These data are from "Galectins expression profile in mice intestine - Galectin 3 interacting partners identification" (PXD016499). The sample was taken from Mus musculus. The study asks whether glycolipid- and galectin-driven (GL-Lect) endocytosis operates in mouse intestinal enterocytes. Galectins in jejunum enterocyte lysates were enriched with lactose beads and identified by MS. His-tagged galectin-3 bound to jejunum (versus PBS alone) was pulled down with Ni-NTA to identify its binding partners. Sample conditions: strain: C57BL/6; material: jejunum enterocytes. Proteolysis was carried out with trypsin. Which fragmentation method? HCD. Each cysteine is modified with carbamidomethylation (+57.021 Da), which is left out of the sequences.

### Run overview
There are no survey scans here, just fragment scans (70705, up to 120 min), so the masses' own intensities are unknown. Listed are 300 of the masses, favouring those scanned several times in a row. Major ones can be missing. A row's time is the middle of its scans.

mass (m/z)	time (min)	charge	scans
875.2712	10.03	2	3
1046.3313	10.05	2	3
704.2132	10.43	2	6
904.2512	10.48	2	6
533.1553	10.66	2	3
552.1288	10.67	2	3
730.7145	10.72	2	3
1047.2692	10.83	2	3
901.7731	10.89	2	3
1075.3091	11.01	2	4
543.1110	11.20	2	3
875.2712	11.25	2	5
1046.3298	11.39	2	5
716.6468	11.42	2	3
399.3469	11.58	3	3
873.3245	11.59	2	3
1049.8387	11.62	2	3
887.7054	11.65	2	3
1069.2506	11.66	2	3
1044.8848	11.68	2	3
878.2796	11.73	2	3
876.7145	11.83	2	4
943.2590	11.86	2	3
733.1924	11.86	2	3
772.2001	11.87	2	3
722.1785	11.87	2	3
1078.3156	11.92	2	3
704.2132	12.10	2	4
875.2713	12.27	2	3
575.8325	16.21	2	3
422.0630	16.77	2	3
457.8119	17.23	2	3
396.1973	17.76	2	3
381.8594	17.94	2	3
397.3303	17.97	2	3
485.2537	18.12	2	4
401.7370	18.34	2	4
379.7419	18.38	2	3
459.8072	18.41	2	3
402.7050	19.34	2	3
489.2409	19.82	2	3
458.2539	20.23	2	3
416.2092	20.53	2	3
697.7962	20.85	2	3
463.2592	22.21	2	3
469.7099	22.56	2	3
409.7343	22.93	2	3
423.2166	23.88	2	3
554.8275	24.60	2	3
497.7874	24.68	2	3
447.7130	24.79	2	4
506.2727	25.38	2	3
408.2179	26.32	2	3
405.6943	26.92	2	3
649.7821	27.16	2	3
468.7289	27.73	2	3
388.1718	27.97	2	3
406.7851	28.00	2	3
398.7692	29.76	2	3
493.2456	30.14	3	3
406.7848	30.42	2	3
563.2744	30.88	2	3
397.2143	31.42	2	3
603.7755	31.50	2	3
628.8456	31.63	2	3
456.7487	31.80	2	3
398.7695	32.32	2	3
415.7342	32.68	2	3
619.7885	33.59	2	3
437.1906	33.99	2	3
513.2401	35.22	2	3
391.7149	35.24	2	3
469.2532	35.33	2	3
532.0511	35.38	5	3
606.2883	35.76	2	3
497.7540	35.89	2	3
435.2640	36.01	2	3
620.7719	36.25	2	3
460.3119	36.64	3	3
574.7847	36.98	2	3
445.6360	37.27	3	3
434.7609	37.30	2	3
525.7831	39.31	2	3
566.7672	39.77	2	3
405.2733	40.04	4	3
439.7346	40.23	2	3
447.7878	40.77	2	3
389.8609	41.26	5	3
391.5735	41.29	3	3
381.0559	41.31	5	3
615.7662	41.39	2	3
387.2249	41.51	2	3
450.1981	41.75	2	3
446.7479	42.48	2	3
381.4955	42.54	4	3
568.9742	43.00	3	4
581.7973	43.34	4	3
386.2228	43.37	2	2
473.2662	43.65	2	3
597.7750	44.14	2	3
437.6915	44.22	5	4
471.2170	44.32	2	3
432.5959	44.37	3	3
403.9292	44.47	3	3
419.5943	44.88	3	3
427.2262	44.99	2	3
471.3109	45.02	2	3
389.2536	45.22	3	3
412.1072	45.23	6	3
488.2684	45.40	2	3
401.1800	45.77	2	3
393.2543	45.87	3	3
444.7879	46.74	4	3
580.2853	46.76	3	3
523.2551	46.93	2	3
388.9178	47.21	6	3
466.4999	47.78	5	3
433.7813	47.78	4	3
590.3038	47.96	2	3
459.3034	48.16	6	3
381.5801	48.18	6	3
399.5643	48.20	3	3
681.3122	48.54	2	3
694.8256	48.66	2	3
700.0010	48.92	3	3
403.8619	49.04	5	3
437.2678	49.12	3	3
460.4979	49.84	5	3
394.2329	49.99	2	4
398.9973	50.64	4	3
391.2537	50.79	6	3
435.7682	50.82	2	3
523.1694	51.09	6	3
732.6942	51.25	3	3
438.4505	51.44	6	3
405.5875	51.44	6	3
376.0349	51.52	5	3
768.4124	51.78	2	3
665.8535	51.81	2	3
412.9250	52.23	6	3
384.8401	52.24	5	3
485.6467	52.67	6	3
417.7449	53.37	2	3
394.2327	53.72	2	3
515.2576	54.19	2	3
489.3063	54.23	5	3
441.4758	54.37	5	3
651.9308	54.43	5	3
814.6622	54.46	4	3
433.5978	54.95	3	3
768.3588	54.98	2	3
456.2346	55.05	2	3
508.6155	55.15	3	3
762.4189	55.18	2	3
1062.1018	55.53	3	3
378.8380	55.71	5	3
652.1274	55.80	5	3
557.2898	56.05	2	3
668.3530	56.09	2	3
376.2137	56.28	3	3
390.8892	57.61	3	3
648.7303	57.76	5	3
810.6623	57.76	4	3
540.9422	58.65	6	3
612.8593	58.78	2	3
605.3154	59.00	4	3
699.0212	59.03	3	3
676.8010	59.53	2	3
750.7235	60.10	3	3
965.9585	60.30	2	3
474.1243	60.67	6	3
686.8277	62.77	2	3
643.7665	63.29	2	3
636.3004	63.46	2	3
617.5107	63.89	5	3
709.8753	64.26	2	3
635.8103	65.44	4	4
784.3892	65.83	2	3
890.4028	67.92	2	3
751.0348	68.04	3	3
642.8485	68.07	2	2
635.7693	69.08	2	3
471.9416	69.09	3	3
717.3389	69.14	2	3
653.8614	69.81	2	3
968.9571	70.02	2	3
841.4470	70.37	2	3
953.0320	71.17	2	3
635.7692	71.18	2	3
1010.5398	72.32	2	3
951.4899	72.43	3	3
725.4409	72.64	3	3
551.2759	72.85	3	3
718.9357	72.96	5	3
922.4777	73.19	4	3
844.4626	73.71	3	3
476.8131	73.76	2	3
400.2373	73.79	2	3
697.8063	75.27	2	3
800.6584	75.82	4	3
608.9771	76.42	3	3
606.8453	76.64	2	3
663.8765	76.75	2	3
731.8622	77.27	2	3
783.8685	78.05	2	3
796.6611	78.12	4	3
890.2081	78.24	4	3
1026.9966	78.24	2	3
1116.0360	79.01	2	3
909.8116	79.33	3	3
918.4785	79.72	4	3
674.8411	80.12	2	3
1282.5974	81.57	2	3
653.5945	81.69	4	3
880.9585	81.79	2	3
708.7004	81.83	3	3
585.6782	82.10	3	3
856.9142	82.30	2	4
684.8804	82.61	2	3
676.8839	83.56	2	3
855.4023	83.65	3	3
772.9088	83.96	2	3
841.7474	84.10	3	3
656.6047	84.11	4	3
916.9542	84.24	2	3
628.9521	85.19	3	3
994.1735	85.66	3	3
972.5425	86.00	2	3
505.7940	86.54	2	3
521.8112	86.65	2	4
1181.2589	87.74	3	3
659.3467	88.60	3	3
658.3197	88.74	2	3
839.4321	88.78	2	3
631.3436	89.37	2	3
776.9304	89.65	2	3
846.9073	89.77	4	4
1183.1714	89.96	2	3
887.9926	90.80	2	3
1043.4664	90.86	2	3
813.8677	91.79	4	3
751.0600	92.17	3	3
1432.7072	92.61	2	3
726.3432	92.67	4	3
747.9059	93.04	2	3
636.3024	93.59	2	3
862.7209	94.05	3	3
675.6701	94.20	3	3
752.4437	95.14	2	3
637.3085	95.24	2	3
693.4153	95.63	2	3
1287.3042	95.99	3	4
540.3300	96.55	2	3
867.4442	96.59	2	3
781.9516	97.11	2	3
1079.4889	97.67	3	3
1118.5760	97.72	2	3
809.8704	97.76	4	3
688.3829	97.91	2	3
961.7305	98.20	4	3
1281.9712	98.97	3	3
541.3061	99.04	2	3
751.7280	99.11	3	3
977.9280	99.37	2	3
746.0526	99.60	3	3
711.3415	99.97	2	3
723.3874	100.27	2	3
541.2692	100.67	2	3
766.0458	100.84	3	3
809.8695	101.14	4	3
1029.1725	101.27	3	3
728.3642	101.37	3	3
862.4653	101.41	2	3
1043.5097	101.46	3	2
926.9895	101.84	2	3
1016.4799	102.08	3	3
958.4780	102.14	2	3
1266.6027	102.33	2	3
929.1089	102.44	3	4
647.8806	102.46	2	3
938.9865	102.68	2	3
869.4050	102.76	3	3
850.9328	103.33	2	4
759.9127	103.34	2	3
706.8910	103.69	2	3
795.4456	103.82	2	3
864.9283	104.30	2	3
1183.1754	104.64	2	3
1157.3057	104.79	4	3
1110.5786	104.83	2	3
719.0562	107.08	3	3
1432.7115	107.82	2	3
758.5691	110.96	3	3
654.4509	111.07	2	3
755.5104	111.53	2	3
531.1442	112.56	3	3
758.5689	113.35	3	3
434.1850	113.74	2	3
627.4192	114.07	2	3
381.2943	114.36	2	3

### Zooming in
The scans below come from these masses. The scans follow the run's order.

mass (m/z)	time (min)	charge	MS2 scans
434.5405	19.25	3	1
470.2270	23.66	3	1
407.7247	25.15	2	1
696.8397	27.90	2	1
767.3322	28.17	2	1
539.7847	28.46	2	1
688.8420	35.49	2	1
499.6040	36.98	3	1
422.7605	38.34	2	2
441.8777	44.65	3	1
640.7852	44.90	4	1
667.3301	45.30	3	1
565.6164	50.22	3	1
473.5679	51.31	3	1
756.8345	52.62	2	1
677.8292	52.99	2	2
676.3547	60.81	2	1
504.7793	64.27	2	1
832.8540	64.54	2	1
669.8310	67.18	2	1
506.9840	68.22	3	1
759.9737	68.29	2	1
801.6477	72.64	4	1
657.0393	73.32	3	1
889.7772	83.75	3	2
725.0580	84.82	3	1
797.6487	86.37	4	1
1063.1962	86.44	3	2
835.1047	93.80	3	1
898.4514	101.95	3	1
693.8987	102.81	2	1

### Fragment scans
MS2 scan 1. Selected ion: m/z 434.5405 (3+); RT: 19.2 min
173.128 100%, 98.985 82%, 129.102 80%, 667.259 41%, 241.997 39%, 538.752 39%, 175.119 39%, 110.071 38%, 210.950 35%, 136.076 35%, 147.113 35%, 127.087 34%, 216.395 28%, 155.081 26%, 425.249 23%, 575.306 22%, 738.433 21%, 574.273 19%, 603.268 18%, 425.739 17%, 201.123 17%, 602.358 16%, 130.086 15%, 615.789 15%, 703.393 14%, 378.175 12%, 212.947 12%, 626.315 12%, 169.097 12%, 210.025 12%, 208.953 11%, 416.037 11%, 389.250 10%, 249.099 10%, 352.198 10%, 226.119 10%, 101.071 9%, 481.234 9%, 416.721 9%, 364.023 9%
Ion assignments:
- 175.12: y1
- 703.39: y6
- 352.20: y6++
- 416.72: y7++
- 481.23: y8++
- 538.75: y9++
- 574.27: y10++
- 155.08: b2
- 226.12: b3
- 378.18: b7++
- 127.09: a2
Proposed peptides: {"(+26)-AGADEERAETAR": 0.45}

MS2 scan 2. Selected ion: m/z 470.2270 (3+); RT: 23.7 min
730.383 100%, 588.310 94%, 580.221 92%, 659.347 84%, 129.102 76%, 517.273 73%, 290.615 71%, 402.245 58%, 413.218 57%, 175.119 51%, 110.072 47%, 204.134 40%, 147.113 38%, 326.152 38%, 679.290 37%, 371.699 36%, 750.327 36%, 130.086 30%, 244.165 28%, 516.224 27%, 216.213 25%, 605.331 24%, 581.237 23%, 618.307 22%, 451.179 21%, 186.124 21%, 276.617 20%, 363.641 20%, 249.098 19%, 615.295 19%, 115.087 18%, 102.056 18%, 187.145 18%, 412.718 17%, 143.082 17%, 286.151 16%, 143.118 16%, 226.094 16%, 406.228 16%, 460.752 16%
Ion assignments:
- 175.12: y1
- 402.25: y3
- 517.27: y4
- 588.31: y5
- 659.35: y6
- 730.38: y7
- 451.18: b3
- 226.09: b3++
- 580.22: b4
- 290.62: b4++
- 679.29: b5
- 750.33: b6
- 286.15: y2-NH3
- 406.23: y8-H2O++
- 516.22: b4-CH4SO
- 615.30: b5-CH4SO
- 115.09: int. AA-CO
- 143.08: int. AA
- 102.06: Imm-E
Proposed peptides: {"RM(ox)M(ox)EVAAADVQR": 0.99}

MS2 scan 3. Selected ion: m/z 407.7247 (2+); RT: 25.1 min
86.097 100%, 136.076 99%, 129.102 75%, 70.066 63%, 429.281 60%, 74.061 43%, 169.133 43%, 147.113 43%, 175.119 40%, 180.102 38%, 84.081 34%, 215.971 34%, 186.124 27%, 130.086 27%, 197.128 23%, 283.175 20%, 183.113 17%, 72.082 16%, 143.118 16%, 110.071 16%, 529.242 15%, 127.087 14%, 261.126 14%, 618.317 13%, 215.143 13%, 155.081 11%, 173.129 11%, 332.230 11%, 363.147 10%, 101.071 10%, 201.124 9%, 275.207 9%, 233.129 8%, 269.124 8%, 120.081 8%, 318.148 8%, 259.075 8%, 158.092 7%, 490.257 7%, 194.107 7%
Ion assignments:
- 175.12: y1
- 490.26: y4
- 618.32: y5
- 197.13: b2
- 158.09: y1-NH3
- 169.13: a2
- 70.07: Imm-P
- 72.08: Imm-V
- 86.10: Imm-L/I
- 101.07: Imm-Q
Proposed peptides: {"PVQLSDR": 0.45}

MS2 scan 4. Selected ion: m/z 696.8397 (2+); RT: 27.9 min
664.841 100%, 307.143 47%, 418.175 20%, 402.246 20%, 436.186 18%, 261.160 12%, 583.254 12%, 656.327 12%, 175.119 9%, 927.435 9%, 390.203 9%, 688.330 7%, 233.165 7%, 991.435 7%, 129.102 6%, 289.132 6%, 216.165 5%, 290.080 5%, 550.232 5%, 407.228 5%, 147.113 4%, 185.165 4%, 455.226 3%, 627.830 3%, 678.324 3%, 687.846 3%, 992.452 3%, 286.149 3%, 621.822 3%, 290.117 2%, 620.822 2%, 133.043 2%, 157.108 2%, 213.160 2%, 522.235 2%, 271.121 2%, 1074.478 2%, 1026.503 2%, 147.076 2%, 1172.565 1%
Ion assignments:
- 175.12: y1
- 402.25: y3
- 991.44: b9
- 157.11: y1-H2O
- 286.15: y2-NH3
- 1172.57: y11-CH4SO
- 271.12: b2-NH3
- 927.44: b9-CH4SO
- 1026.50: b10-CH4SO
- 664.84: precursor-CH4SO++
- 687.85: precursor-H2O++
- 688.33: precursor-NH3++
Proposed peptides: {"RMM(ox)EVAAADVQR": 0.50, "RM(ox)MEVAAADVQR": 0.05}
The doubt is over which residue is modified.

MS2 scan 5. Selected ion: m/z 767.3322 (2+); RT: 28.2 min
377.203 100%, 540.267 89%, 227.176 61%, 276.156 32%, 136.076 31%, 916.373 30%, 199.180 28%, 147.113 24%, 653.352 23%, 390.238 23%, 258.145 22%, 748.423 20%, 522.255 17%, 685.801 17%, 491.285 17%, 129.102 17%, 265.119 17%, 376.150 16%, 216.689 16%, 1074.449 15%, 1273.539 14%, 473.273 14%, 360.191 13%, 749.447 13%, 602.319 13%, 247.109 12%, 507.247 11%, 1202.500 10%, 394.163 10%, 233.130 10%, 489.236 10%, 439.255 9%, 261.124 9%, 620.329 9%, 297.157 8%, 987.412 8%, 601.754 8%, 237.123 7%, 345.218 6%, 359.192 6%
Ion assignments:
- 916.37: y7
- 987.41: y8
- 1074.45: y9
- 1202.50: y11
- 601.75: y11++
- 1273.54: y12
- 685.80: y13++
- 261.12: b2
- 233.13: a2
- 136.08: Imm-Y
Proposed peptides: {"YPAGASAPHCEMSR": 0.90}

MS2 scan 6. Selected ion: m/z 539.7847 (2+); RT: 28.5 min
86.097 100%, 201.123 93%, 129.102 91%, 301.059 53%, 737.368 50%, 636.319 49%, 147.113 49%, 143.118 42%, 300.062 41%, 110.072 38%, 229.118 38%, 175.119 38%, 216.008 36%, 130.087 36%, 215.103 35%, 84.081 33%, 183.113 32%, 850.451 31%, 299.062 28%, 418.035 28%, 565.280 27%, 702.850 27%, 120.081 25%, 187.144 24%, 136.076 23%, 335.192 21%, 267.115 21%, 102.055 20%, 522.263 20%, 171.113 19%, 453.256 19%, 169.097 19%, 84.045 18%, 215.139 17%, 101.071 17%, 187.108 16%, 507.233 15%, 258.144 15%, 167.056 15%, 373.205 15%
Ion assignments:
- 147.11: y1
- 335.19: y3
- 565.28: y5
- 636.32: y6
- 737.37: y7
- 850.45: y8
- 229.12: b2
- 129.10: y1-H2O
- 130.09: y1-NH3
- 102.06: a1
- 201.12: a2
- 84.05: Imm-E-H2O
- 84.08: Imm-K-NH3
- 86.10: Imm-L/I
Proposed peptides: {"EVLTATESTK": 0.99}

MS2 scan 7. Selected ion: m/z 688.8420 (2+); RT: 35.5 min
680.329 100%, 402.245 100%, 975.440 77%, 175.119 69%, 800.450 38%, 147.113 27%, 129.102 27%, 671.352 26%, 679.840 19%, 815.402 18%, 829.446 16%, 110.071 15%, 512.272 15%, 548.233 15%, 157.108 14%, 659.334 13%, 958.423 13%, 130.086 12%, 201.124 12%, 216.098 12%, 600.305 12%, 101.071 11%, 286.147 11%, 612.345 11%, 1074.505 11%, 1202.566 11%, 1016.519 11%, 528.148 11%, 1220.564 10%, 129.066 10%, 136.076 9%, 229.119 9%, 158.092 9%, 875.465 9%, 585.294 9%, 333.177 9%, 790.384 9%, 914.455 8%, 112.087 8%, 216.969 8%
Relative to scan 2, the neutral mass is about 31.99 Da lighter. Shared peaks include scan 2's y1, y3 and y6. Moved by the same mass: that scan's b4 to 548.23.
Ion assignments:
- 175.12: y1
- 402.25: y3
- 659.33: y6
- 829.45: y8
- 1220.56: y11
- 548.23: b4
- 975.44: b9
- 1074.51: b10
- 1202.57: b11
- 157.11: y1-H2O
- 158.09: y1-NH3
- 286.15: y2-NH3
- 958.42: b9-NH3
- 679.84: precursor-H2O++
- 680.33: precursor-NH3++
- 201.12: int. EV-CO
- 229.12: int. EV
- 101.07: Imm-Q
- 112.09: Imm-R-NH3
Proposed peptides: {"RMMEVAAADVQR": 0.99}

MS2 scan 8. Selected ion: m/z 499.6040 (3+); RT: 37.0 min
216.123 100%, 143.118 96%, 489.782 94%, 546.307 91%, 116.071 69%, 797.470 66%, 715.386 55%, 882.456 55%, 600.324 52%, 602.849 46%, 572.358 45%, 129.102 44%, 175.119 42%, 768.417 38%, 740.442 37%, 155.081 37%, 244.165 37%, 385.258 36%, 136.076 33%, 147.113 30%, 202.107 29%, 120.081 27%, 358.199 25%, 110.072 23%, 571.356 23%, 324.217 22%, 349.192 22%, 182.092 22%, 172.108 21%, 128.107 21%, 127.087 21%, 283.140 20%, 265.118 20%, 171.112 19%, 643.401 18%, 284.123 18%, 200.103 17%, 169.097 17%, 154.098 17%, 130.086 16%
Ion assignments:
- 175.12: y1
- 546.31: y9++
- 602.85: y10++
- 265.12: a2
- 110.07: Imm-H
- 136.08: Imm-Y
Proposed peptides: {"EYLGQVLRPHER": 0.75}

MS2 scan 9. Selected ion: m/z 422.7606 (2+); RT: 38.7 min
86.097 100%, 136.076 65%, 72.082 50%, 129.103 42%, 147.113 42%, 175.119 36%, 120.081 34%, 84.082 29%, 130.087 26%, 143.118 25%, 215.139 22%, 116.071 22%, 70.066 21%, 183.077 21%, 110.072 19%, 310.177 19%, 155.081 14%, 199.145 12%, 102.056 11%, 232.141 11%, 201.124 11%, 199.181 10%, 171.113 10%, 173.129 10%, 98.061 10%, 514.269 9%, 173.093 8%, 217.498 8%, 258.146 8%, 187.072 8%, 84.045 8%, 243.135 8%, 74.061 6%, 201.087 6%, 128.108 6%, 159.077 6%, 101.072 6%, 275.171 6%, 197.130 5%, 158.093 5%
Ion assignments: -
Proposed peptides: not identified

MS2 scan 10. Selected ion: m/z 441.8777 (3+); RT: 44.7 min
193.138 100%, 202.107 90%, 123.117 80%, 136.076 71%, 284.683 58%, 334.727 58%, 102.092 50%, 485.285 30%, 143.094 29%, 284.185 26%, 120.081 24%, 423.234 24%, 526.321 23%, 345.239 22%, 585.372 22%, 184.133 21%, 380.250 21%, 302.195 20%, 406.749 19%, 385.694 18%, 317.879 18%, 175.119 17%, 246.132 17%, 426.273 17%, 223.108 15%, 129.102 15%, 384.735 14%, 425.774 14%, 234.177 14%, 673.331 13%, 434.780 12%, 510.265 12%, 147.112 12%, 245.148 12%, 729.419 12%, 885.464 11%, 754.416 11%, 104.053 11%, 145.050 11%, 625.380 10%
Ion assignments:
- 175.12: y1
- 625.38: y5
- 754.42: y6
- 885.46: y7
- 223.11: a2
- 104.05: Imm-M
- 136.08: Imm-Y
Proposed peptides: {"YSGMMETVHIR": 0.90}

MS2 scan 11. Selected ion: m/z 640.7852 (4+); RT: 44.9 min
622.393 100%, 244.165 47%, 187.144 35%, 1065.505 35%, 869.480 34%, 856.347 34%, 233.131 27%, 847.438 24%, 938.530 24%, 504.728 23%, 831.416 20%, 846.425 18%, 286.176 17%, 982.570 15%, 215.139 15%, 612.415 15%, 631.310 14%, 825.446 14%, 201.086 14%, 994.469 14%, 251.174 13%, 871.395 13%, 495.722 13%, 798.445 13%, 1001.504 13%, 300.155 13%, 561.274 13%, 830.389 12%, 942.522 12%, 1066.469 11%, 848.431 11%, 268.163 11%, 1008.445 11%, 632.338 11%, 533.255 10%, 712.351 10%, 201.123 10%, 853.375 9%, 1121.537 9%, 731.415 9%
Ion assignments:
- 871.40: b8
- 1008.45: b9
- 504.73: b9++
- 1121.54: b10
- 561.27: b10++
- 853.38: b8-H2O
- 495.72: b9-H2O++
Proposed peptides: {"EGGHIVYDHLPTPSSPHESENEE": 0.40}

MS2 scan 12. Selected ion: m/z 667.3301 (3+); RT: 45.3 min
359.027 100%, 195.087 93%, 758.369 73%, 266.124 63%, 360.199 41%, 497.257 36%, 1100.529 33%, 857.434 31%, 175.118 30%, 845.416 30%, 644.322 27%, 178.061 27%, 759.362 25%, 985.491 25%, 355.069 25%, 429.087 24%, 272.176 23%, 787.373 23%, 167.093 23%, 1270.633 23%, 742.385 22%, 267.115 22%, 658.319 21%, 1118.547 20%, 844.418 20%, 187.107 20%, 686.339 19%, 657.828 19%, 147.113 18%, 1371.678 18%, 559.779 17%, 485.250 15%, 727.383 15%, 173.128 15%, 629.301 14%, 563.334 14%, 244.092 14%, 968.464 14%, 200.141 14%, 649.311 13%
Ion assignments:
- 175.12: y1
- 360.20: y3
- 497.26: y4
- 644.32: y5
- 758.37: y6
- 857.43: y7
- 985.49: y8
- 1100.53: y9
- 1270.63: y11
- 1371.68: y12
- 686.34: y12++
- 195.09: b2
- 266.12: b3
- 629.30: b6
- 787.37: b8
- 968.46: y8-NH3
- 167.09: a2
- 244.09: int. DQ
Proposed peptides: {"GHAYTVTGLDQVNFHGQR": 0.99}

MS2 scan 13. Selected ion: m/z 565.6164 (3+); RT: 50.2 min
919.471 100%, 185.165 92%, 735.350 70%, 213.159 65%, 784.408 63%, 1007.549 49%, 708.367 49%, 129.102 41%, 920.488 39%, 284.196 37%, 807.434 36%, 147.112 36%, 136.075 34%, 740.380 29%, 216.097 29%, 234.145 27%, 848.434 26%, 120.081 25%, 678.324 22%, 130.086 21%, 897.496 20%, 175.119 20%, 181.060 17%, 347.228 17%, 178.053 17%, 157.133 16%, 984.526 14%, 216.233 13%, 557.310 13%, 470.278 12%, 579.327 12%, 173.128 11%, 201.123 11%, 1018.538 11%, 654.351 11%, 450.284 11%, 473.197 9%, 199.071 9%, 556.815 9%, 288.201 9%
Ion assignments:
- 147.11: y1
- 450.28: y3
- 579.33: y4
- 708.37: y5
- 807.43: y6
- 1007.55: y8
- 654.35: y11++
- 740.38: y13++
- 216.10: b2
- 129.10: y1-H2O
- 130.09: y1-NH3
- 199.07: b2-NH3
- 120.08: Imm-F
Proposed peptides: {"SQGDSNVSLVEEFRK": 0.99}
Likely also present: IVAIGTSDLDK [z=2] - b2 213.16, b3 284.20, y7 735.35, y8 848.43, y9 919.47, y10 1018.54

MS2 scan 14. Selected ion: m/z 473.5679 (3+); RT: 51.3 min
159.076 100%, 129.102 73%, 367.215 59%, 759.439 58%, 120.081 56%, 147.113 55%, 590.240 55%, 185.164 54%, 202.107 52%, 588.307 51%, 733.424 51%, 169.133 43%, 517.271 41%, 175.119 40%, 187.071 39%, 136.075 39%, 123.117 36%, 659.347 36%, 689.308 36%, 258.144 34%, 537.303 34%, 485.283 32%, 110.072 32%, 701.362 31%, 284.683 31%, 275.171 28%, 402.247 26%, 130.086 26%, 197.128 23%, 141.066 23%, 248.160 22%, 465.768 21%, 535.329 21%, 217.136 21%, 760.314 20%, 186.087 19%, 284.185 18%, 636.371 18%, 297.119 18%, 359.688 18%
Against scan 7, this peptide measures about 42.01 Da heavier. The peaks in common include scan 7's y1, y3 and y6. Shifted by that mass: that scan's b4 to 590.24.
Ion assignments:
- 175.12: y1
- 402.25: y3
- 517.27: y4
- 588.31: y5
- 659.35: y6
- 590.24: b4
- 689.31: b5
Proposed peptides: {"(ac)-RMMEVAAADVQR": 0.70}

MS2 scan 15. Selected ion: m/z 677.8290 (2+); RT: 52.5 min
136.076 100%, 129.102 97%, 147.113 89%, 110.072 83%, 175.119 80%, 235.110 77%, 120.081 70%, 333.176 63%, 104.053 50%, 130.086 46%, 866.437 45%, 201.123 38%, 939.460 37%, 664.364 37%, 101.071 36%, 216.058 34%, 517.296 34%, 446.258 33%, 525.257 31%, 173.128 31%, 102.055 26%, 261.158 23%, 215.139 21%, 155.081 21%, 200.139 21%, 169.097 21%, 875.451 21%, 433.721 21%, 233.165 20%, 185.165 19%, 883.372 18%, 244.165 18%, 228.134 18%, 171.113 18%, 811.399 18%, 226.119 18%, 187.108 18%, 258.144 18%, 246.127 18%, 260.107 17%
Ion assignments:
- 147.11: y1
- 333.18: y3
- 446.26: y4
- 517.30: y5
- 664.36: y6
- 811.40: y7
- 939.46: y8
- 130.09: y1-NH3
- 258.14: y2-H2O
- 525.26: y9-H2O++
- 129.10: a2
- 171.11: int. LG
- 260.11: int. MQ
- 101.07: Imm-Q
- 102.06: Imm-E
- 104.05: Imm-M
- 120.08: Imm-F
Proposed peptides: {"VGMQQM(ox)FALGEK": 0.99}

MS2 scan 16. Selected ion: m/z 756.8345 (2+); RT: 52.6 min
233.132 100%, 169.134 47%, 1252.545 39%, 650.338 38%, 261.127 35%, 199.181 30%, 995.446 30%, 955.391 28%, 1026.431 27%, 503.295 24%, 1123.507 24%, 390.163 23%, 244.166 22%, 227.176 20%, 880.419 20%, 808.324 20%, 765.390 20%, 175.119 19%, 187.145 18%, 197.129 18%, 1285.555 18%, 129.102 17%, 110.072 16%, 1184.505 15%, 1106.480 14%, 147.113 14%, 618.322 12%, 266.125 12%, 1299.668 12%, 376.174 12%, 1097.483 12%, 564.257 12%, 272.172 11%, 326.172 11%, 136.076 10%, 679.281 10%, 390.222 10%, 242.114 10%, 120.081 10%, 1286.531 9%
Ion assignments:
- 175.12: y1
- 503.30: y4
- 618.32: y5
- 765.39: y6
- 880.42: y7
- 995.45: y8
- 1123.51: y9
- 1252.55: y10
- 261.13: b2
- 1106.48: y9-NH3
- 197.13: b2-CH4SO
- 326.17: b3-CH4SO
- 233.13: a2
- 120.08: Imm-F
Proposed peptides: {"M(ox)IEQDDFDINTR": 0.99}
Likely also present: LLTSAAFEDCQTR [z=2] - b2 227.18, y4 564.26, y5 679.28, y6 808.32, y7 955.39, y8 1026.43, y10 1184.51, y11 1285.56

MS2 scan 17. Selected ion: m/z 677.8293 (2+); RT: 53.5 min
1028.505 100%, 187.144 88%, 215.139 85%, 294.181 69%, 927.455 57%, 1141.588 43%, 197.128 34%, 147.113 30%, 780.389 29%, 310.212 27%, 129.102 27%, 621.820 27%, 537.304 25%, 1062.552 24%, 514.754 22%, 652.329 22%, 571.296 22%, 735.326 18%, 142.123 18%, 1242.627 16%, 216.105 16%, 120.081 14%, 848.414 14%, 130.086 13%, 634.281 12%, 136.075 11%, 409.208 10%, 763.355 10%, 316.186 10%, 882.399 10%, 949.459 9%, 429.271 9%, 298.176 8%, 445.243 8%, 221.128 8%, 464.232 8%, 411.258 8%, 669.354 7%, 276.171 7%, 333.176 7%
Ion assignments:
- 147.11: y1
- 333.18: y3
- 130.09: y1-NH3
- 129.10: a2
- 120.08: Imm-F
Proposed peptides: {"VGMQQM(ox)FALGEK": 0.50, "VGM(ox)QQMFALGEK": 0.10}
The doubt is over which residue is modified.
Likely also present: ITITFQDKDFK [z=2] - b2 215.14, y2 294.18, y3 409.21, b4 429.27, y4 537.30, y5 652.33, y6 780.39, y7 927.46, y8 1028.51, b9 1062.55, y9 1141.59

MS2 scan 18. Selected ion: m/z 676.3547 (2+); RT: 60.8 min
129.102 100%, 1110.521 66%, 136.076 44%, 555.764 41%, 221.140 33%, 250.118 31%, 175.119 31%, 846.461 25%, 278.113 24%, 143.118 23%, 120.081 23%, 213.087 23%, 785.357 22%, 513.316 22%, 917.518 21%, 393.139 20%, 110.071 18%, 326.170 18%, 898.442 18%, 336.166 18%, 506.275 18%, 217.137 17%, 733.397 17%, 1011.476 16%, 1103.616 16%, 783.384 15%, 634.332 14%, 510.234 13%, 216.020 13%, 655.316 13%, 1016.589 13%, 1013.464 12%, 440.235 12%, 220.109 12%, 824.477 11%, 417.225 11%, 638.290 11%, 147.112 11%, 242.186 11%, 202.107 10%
Ion assignments:
- 175.12: y1
- 510.23: y4
- 638.29: y5
- 785.36: y6
- 898.44: y7
- 1013.46: y8
- 1110.52: y9
- 555.76: y9++
- 242.19: b2
- 326.17: int. LPD
- 120.08: Imm-F
- 136.08: Imm-Y
Proposed peptides: {"KLPDIFQGYDR": 0.99}

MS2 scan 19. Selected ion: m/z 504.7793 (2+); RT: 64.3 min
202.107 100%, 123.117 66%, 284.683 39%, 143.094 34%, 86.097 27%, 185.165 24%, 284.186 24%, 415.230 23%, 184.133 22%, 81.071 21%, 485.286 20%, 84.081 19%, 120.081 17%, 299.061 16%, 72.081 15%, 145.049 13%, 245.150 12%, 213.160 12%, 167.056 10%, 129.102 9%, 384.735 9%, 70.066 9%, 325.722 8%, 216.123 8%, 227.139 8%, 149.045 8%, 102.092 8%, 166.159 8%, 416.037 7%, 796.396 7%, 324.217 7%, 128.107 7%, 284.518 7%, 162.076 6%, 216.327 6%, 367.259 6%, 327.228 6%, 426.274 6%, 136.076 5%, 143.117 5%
Ion assignments:
- 415.23: y4
- 796.40: y7
- 213.16: b2
- 129.10: y1-H2O
- 185.17: a2
- 70.07: Imm-P
- 72.08: Imm-V
- 84.08: Imm-K-NH3
- 86.10: Imm-L/I
- 120.08: Imm-F
Proposed peptides: {"VLFSFPGNK": 0.90}

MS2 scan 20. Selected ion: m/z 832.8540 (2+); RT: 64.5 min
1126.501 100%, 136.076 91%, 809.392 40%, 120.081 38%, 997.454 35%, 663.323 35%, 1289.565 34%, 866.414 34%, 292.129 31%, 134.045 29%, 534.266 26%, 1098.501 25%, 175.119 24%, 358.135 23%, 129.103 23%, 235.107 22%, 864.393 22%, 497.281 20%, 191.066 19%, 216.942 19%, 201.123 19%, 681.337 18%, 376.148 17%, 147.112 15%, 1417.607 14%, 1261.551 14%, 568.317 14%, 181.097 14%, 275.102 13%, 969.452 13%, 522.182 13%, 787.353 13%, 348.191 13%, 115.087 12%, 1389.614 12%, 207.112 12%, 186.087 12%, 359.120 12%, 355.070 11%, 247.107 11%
Ion assignments:
- 134.05: y1
- 191.07: y2
- 376.15: y4
- 534.27: b4
- 681.34: b5
- 809.39: b6
- 866.41: b7
- 997.45: b8
- 1126.50: b9
- 1289.57: b10
- 1417.61: b11
- 358.14: y4-H2O
- 359.12: y4-NH3
- 522.18: y5-NH3
- 663.32: b5-H2O
- 1098.50: a9
- 186.09: int. QG
- 292.13: int. YQ
- 120.08: Imm-F
- 136.08: Imm-Y
Proposed peptides: {"YRVDFQGMEYQGGD": 0.99}

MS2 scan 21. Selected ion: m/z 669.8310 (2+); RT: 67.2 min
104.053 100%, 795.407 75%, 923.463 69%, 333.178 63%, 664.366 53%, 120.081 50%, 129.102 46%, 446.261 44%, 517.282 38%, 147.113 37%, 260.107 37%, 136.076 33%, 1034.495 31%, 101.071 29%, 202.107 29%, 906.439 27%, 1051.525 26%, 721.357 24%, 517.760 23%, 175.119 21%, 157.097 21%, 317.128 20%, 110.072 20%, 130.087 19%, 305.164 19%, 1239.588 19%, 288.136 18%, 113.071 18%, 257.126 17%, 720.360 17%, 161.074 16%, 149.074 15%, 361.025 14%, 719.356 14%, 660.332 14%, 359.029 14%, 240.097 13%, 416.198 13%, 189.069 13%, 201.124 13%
Against scan 15, this peptide measures about 16.00 Da lighter. The peaks in common include that scan's y1, y3, y4 and y6. Shifted by that mass: that scan's y7 to 795.41, y8 to 923.46.
Ion assignments:
- 147.11: y1
- 333.18: y3
- 446.26: y4
- 664.37: y6
- 795.41: y7
- 923.46: y8
- 1051.53: y9
- 1239.59: y11
- 157.10: b2
- 288.14: b3
- 416.20: b4
- 130.09: y1-NH3
- 906.44: y8-NH3
- 1034.50: y9-NH3
- 129.10: a2
- 161.07: int. GM-CO
- 189.07: int. GM
- 257.13: int. QQ
- 260.11: int. MQ
- 317.13: int. GMQ
- 101.07: Imm-Q
- 104.05: Imm-M
- 120.08: Imm-F
Proposed peptides: {"VGMQQMFALGEK": 0.99}

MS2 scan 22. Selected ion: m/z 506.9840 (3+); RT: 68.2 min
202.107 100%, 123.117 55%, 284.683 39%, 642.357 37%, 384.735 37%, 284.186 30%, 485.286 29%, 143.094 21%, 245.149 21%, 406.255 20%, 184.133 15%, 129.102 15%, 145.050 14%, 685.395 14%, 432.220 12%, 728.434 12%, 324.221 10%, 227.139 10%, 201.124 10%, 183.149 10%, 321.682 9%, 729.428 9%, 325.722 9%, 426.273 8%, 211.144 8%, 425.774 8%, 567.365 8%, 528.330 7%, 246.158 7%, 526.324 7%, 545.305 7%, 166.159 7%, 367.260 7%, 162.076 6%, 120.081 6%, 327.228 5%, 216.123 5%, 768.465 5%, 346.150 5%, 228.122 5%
Ion assignments:
- 246.16: y2
- 432.22: y4
- 545.31: y5
- 642.36: y6
- 321.68: y6++
Proposed peptides: {"AKPLILQLPIGEAR": 0.90}

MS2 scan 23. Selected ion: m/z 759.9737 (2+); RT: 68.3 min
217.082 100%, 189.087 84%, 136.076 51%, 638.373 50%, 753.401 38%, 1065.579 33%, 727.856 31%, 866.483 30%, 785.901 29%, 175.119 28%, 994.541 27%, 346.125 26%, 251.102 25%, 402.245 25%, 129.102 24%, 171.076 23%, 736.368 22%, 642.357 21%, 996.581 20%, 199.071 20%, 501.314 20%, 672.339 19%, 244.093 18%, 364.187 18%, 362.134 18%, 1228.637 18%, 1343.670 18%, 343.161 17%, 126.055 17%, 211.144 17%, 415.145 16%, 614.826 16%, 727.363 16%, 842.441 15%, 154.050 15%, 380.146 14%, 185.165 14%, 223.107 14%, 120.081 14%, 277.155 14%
Ion assignments:
- 175.12: y1
- 642.36: y6
- 996.58: y9
- 866.48: y8-NH3
Proposed peptides: {"AKPLILQLPIGEAR": 0.60}
Likely also present: SEESYLVQDYAQLDHVQVR [z=3] - b2 217.08, b3 346.13, y3 402.25, y4 501.31, y5 638.37, y6 753.40, y8 994.54, y9 1065.58, y10 1228.64, y11 1343.67

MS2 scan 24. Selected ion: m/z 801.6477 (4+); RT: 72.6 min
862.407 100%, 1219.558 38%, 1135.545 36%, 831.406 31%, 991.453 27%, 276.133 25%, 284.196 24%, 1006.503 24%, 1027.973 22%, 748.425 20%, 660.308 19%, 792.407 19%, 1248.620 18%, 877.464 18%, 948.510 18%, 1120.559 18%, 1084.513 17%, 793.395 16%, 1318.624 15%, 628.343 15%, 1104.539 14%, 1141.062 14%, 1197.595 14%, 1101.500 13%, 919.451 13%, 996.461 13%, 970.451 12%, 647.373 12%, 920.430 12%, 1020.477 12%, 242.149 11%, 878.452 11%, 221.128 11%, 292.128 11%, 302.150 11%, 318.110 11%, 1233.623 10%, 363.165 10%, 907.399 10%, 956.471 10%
Ion assignments:
- 647.37: y6
- 748.43: y7
- 877.46: y8
- 1006.50: y9
- 1135.55: y10
- 1248.62: y11
- 1027.97: y18++
- 1084.51: y19++
- 1141.06: y20++
- 1197.60: y21++
- 919.45: y24+++
- 302.15: b3-H2O
- 1219.56: b21-H2O++
- 284.20: int. LIG
- 363.17: int. QAY
Proposed peptides: {"ATFQAYQILIGKDM(ox)EETIEEETSGDLKK": 0.90}

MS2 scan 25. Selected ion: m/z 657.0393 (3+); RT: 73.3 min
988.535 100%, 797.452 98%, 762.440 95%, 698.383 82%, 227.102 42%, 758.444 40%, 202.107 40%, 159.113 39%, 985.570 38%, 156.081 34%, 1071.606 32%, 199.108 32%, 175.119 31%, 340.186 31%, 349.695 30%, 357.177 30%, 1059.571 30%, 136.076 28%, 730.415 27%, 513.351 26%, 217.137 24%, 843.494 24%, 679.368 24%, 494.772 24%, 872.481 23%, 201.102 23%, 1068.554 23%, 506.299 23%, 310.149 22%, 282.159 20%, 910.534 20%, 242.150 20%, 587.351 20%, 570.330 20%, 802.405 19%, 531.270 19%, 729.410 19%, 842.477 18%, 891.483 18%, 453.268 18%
Ion assignments:
- 762.44: y6
- 891.48: y7
- 988.54: y8
- 494.77: y8++
- 1059.57: y9
- 570.33: b5
- 698.38: b6
- 349.70: b6++
- 797.45: b7
- 910.53: b8
- 199.11: int. PE-CO
- 227.10: int. PE
- 242.15: int. LQ
- 340.19: int. PEL
- 357.18: int. DLQ
- 453.27: int. PELL
- 679.37: int. PEPELL
- 136.08: Imm-Y
Proposed peptides: {"KNVDLQVLAPEPELLYK": 0.90}

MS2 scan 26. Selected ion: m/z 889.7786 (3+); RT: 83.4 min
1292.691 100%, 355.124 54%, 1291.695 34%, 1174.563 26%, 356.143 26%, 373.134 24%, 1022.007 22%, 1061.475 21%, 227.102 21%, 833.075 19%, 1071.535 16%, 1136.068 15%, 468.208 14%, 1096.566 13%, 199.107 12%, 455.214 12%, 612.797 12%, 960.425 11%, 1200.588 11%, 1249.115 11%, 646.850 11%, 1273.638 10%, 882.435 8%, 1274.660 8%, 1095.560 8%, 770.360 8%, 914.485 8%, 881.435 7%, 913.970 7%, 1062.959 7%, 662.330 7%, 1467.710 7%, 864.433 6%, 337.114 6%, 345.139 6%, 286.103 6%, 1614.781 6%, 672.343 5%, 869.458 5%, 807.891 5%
Ion assignments:
- 672.34: y6
- 960.43: y9
- 1061.48: y10
- 1174.56: y11
- 1273.64: y12
- 1467.71: y14
- 1614.78: y15
- 807.89: y15++
- 864.43: y16++
- 913.97: y17++
- 1022.01: y19++
- 1071.54: y20++
- 1136.07: y21++
- 1200.59: y22++
- 1249.12: y23++
- 833.08: y23+++
- 356.14: int. PEE
- 455.21: int. PEEV
Proposed peptides: {"VAPEEVSEVIFGHVLTAGCGQNPTR": 0.99}

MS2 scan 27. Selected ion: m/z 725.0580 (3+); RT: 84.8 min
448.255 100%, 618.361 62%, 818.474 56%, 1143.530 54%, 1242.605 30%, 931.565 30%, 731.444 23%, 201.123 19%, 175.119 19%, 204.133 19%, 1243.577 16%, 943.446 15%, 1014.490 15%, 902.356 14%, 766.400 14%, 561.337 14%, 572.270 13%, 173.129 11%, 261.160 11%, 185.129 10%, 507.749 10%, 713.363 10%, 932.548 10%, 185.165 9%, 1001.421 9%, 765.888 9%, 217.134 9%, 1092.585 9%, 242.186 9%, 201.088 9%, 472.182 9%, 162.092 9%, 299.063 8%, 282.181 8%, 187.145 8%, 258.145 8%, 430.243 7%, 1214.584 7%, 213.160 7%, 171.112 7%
Ion assignments:
- 204.13: y2
- 448.26: y4
- 561.34: y5
- 618.36: y6
- 731.44: y7
- 818.47: y8
- 931.57: y9
- 242.19: b2
- 713.36: b6
- 943.45: b8
- 1014.49: b9
- 507.75: b9++
- 1143.53: b10
- 572.27: b10++
- 1242.61: b11
- 430.24: y4-H2O
- 171.11: int. LG
- 173.13: int. VT-CO
- 185.17: int. VI-CO
- 201.09: int. EA
- 201.12: int. VT
- 213.16: int. VI
- 258.15: int. SLG
- 472.18: int. PCDV
Proposed peptides: {"KIPCDVTEAEVISLGLPFGK": 0.99}

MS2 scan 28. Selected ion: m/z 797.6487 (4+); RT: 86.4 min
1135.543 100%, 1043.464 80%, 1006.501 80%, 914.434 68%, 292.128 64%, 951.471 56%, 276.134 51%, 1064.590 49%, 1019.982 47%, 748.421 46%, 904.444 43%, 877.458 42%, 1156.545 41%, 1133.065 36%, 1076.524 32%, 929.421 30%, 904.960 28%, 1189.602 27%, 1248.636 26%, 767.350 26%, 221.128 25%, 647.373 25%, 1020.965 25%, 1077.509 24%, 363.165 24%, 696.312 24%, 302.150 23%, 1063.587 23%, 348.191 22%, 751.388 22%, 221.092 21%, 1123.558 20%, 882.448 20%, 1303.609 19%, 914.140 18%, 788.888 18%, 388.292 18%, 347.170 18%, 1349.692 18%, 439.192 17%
Against scan 24, the neutral mass is about 16.00 Da lighter. The peaks in common include scan 24's y6, y7, y8, y9, y10 and y11. Shifted by that mass, divided by the ion's charge: that scan's y18++ to 1019.98, y19++ to 1076.52, y20++ to 1133.07, y21++ to 1189.60, y24+++ to 914.14.
Ion assignments:
- 388.29: y3
- 647.37: y6
- 748.42: y7
- 877.46: y8
- 1006.50: y9
- 1135.54: y10
- 1248.64: y11
- 1349.69: y12
- 1019.98: y18++
- 1076.52: y19++
- 1133.07: y20++
- 1189.60: y21++
- 914.14: y24+++
- 302.15: b3-H2O
- 347.17: int. FQA
- 363.17: int. QAY
Proposed peptides: {"ATFQAYQILIGKDMEETIEEETSGDLKK": 0.90}

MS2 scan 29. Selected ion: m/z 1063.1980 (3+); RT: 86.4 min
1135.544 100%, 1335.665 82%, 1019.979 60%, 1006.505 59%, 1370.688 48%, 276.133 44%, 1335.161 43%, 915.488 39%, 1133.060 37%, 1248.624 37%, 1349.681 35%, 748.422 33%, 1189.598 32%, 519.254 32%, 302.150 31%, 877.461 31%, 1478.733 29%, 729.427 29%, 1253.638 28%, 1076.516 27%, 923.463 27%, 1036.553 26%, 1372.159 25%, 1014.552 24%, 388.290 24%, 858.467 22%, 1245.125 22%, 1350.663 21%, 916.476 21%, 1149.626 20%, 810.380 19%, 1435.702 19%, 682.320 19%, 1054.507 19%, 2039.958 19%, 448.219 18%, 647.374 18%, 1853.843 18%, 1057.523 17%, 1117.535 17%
Same neutral mass as scan 28, in a different charge state and at about the same time. Recurring here: that scan's y9, y10, y11, y12, y18++, y19++, y20++ and y21++.
Ion assignments:
- 388.29: y3
- 647.37: y6
- 748.42: y7
- 877.46: y8
- 1006.51: y9
- 1135.54: y10
- 1248.62: y11
- 1349.68: y12
- 1478.73: y13
- 1853.84: y16
- 1019.98: y18++
- 1076.52: y19++
- 1133.06: y20++
- 1189.60: y21++
- 1253.64: y22++
- 1335.16: y23++
- 1370.69: y24++
- 448.22: b4
- 519.25: b5
- 682.32: b6
- 810.38: b7
- 923.46: b8
- 1036.55: b9
- 1149.63: b10
- 1117.54: y10-H2O
- 1245.13: y22-NH3++
- 302.15: b3-H2O
- 1057.52: precursor-NH3+++
- 276.13: int. FQ
- 1335.67: y23++ 13C
Proposed peptides: {"ATFQAYQILIGKDMEETIEEETSGDLKK": 0.99}

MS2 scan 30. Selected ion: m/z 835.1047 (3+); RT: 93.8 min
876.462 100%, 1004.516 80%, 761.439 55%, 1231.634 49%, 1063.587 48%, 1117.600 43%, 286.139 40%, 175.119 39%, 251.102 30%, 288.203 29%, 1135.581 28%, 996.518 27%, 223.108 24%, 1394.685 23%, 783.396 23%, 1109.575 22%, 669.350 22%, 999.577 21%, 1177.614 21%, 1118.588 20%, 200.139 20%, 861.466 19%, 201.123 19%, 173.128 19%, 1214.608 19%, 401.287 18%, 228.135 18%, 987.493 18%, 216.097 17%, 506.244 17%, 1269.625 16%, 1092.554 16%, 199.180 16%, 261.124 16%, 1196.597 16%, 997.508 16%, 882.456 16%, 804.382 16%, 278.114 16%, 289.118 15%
Ion assignments:
- 175.12: y1
- 288.20: y2
- 401.29: y3
- 761.44: y6
- 876.46: y7
- 1004.52: y8
- 1117.60: y9
- 1231.63: y10
- 1394.69: y11
- 286.14: b3
- 669.35: b7
- 783.40: b8
- 882.46: b9
- 996.52: b10
- 1109.58: b11
- 987.49: y8-NH3
- 1214.61: y10-NH3
- 1092.55: b11-NH3
- 200.14: int. NL-CO
- 228.14: int. NL
- 278.11: int. YN
Proposed peptides: {"VADLGNVNVNLYNLQDSCLLIR": 0.99}

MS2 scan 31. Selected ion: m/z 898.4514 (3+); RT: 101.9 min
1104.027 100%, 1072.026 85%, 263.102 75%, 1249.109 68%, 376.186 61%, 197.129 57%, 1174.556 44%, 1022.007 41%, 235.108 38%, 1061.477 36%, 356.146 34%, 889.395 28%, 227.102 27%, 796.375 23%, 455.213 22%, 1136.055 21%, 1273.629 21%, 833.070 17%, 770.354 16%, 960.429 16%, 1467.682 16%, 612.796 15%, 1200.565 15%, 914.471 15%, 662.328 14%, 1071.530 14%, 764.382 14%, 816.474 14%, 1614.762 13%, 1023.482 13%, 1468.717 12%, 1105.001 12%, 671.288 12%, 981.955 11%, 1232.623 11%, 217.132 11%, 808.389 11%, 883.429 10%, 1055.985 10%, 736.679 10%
Relative to scan 26, the neutral mass is about 26.02 Da heavier. Shared peaks include scan 26's y12, y15, y19++, y20++, y21++, y22++, y23++ and y23+++.
Ion assignments:
- 889.40: y8
- 960.43: y9
- 1061.48: y10
- 1174.56: y11
- 1273.63: y12
- 1614.76: y15
- 1022.01: y19++
- 1071.53: y20++
- 1136.06: y21++
- 1200.57: y22++
- 1249.11: y23++
- 833.07: y23+++
- 197.13: b2
- 1104.03: b21++
- 227.10: int. PE
- 356.15: int. PEE
- 455.21: int. PEEV
- 671.29: int. PEEVSE
Proposed peptides: {"(+26)-VAPEEVSEVIFGHVLTAGCGQNPTR": 0.70}

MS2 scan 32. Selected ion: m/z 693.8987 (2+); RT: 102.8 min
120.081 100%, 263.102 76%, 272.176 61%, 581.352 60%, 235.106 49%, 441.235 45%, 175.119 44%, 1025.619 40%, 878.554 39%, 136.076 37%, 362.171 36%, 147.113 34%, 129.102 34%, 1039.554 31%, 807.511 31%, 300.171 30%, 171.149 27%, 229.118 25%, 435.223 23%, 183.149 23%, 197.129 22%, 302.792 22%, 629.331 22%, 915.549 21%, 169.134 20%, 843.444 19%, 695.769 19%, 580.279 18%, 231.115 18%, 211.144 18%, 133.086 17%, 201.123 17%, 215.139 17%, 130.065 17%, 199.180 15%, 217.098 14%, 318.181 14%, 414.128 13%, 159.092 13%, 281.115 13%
Ion assignments:
- 175.12: y1
- 581.35: y5
- 807.51: y7
- 878.55: y8
- 1025.62: y9
- 263.10: b2
- 362.17: b3
- 580.28: b5
- 235.11: a2
- 318.18: int. VFA
- 120.08: Imm-F
Proposed peptides: {"DFVFALLGLVHR": 0.99}

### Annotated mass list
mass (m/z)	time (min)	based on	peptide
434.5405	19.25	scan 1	(+26)-AGADEERAETAR (only a guess)
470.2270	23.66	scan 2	RM(ox)M(ox)EVAAADVQR
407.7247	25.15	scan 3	PVQLSDR (only a guess)
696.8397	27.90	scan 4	RMM(ox)EVAAADVQR (uncertain)
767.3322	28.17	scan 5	YPAGASAPHCEMSR
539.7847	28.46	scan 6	EVLTATESTK
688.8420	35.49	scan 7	RMMEVAAADVQR
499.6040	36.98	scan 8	EYLGQVLRPHER (uncertain)
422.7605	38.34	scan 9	unlabelled
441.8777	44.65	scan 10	YSGMMETVHIR
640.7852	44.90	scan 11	EGGHIVYDHLPTPSSPHESENEE (only a guess)
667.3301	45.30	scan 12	GHAYTVTGLDQVNFHGQR
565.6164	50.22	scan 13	SQGDSNVSLVEEFRK
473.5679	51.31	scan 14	(ac)-RMMEVAAADVQR (uncertain)
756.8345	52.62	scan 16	M(ox)IEQDDFDINTR
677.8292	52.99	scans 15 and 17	VGMQQM(ox)FALGEK
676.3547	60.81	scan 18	KLPDIFQGYDR
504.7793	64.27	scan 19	VLFSFPGNK
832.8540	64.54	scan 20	YRVDFQGMEYQGGD
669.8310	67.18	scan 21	VGMQQMFALGEK
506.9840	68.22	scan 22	AKPLILQLPIGEAR
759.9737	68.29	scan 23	AKPLILQLPIGEAR (uncertain)
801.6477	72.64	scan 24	ATFQAYQILIGKDM(ox)EETIEEETSGDLKK
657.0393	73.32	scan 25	KNVDLQVLAPEPELLYK
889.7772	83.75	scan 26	VAPEEVSEVIFGHVLTAGCGQNPTR
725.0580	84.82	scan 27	KIPCDVTEAEVISLGLPFGK
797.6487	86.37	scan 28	ATFQAYQILIGKDMEETIEEETSGDLKK
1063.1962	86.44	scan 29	ATFQAYQILIGKDMEETIEEETSGDLKK
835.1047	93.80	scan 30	VADLGNVNVNLYNLQDSCLLIR
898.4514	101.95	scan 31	(+26)-VAPEEVSEVIFGHVLTAGCGQNPTR (uncertain)
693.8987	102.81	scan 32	DFVFALLGLVHR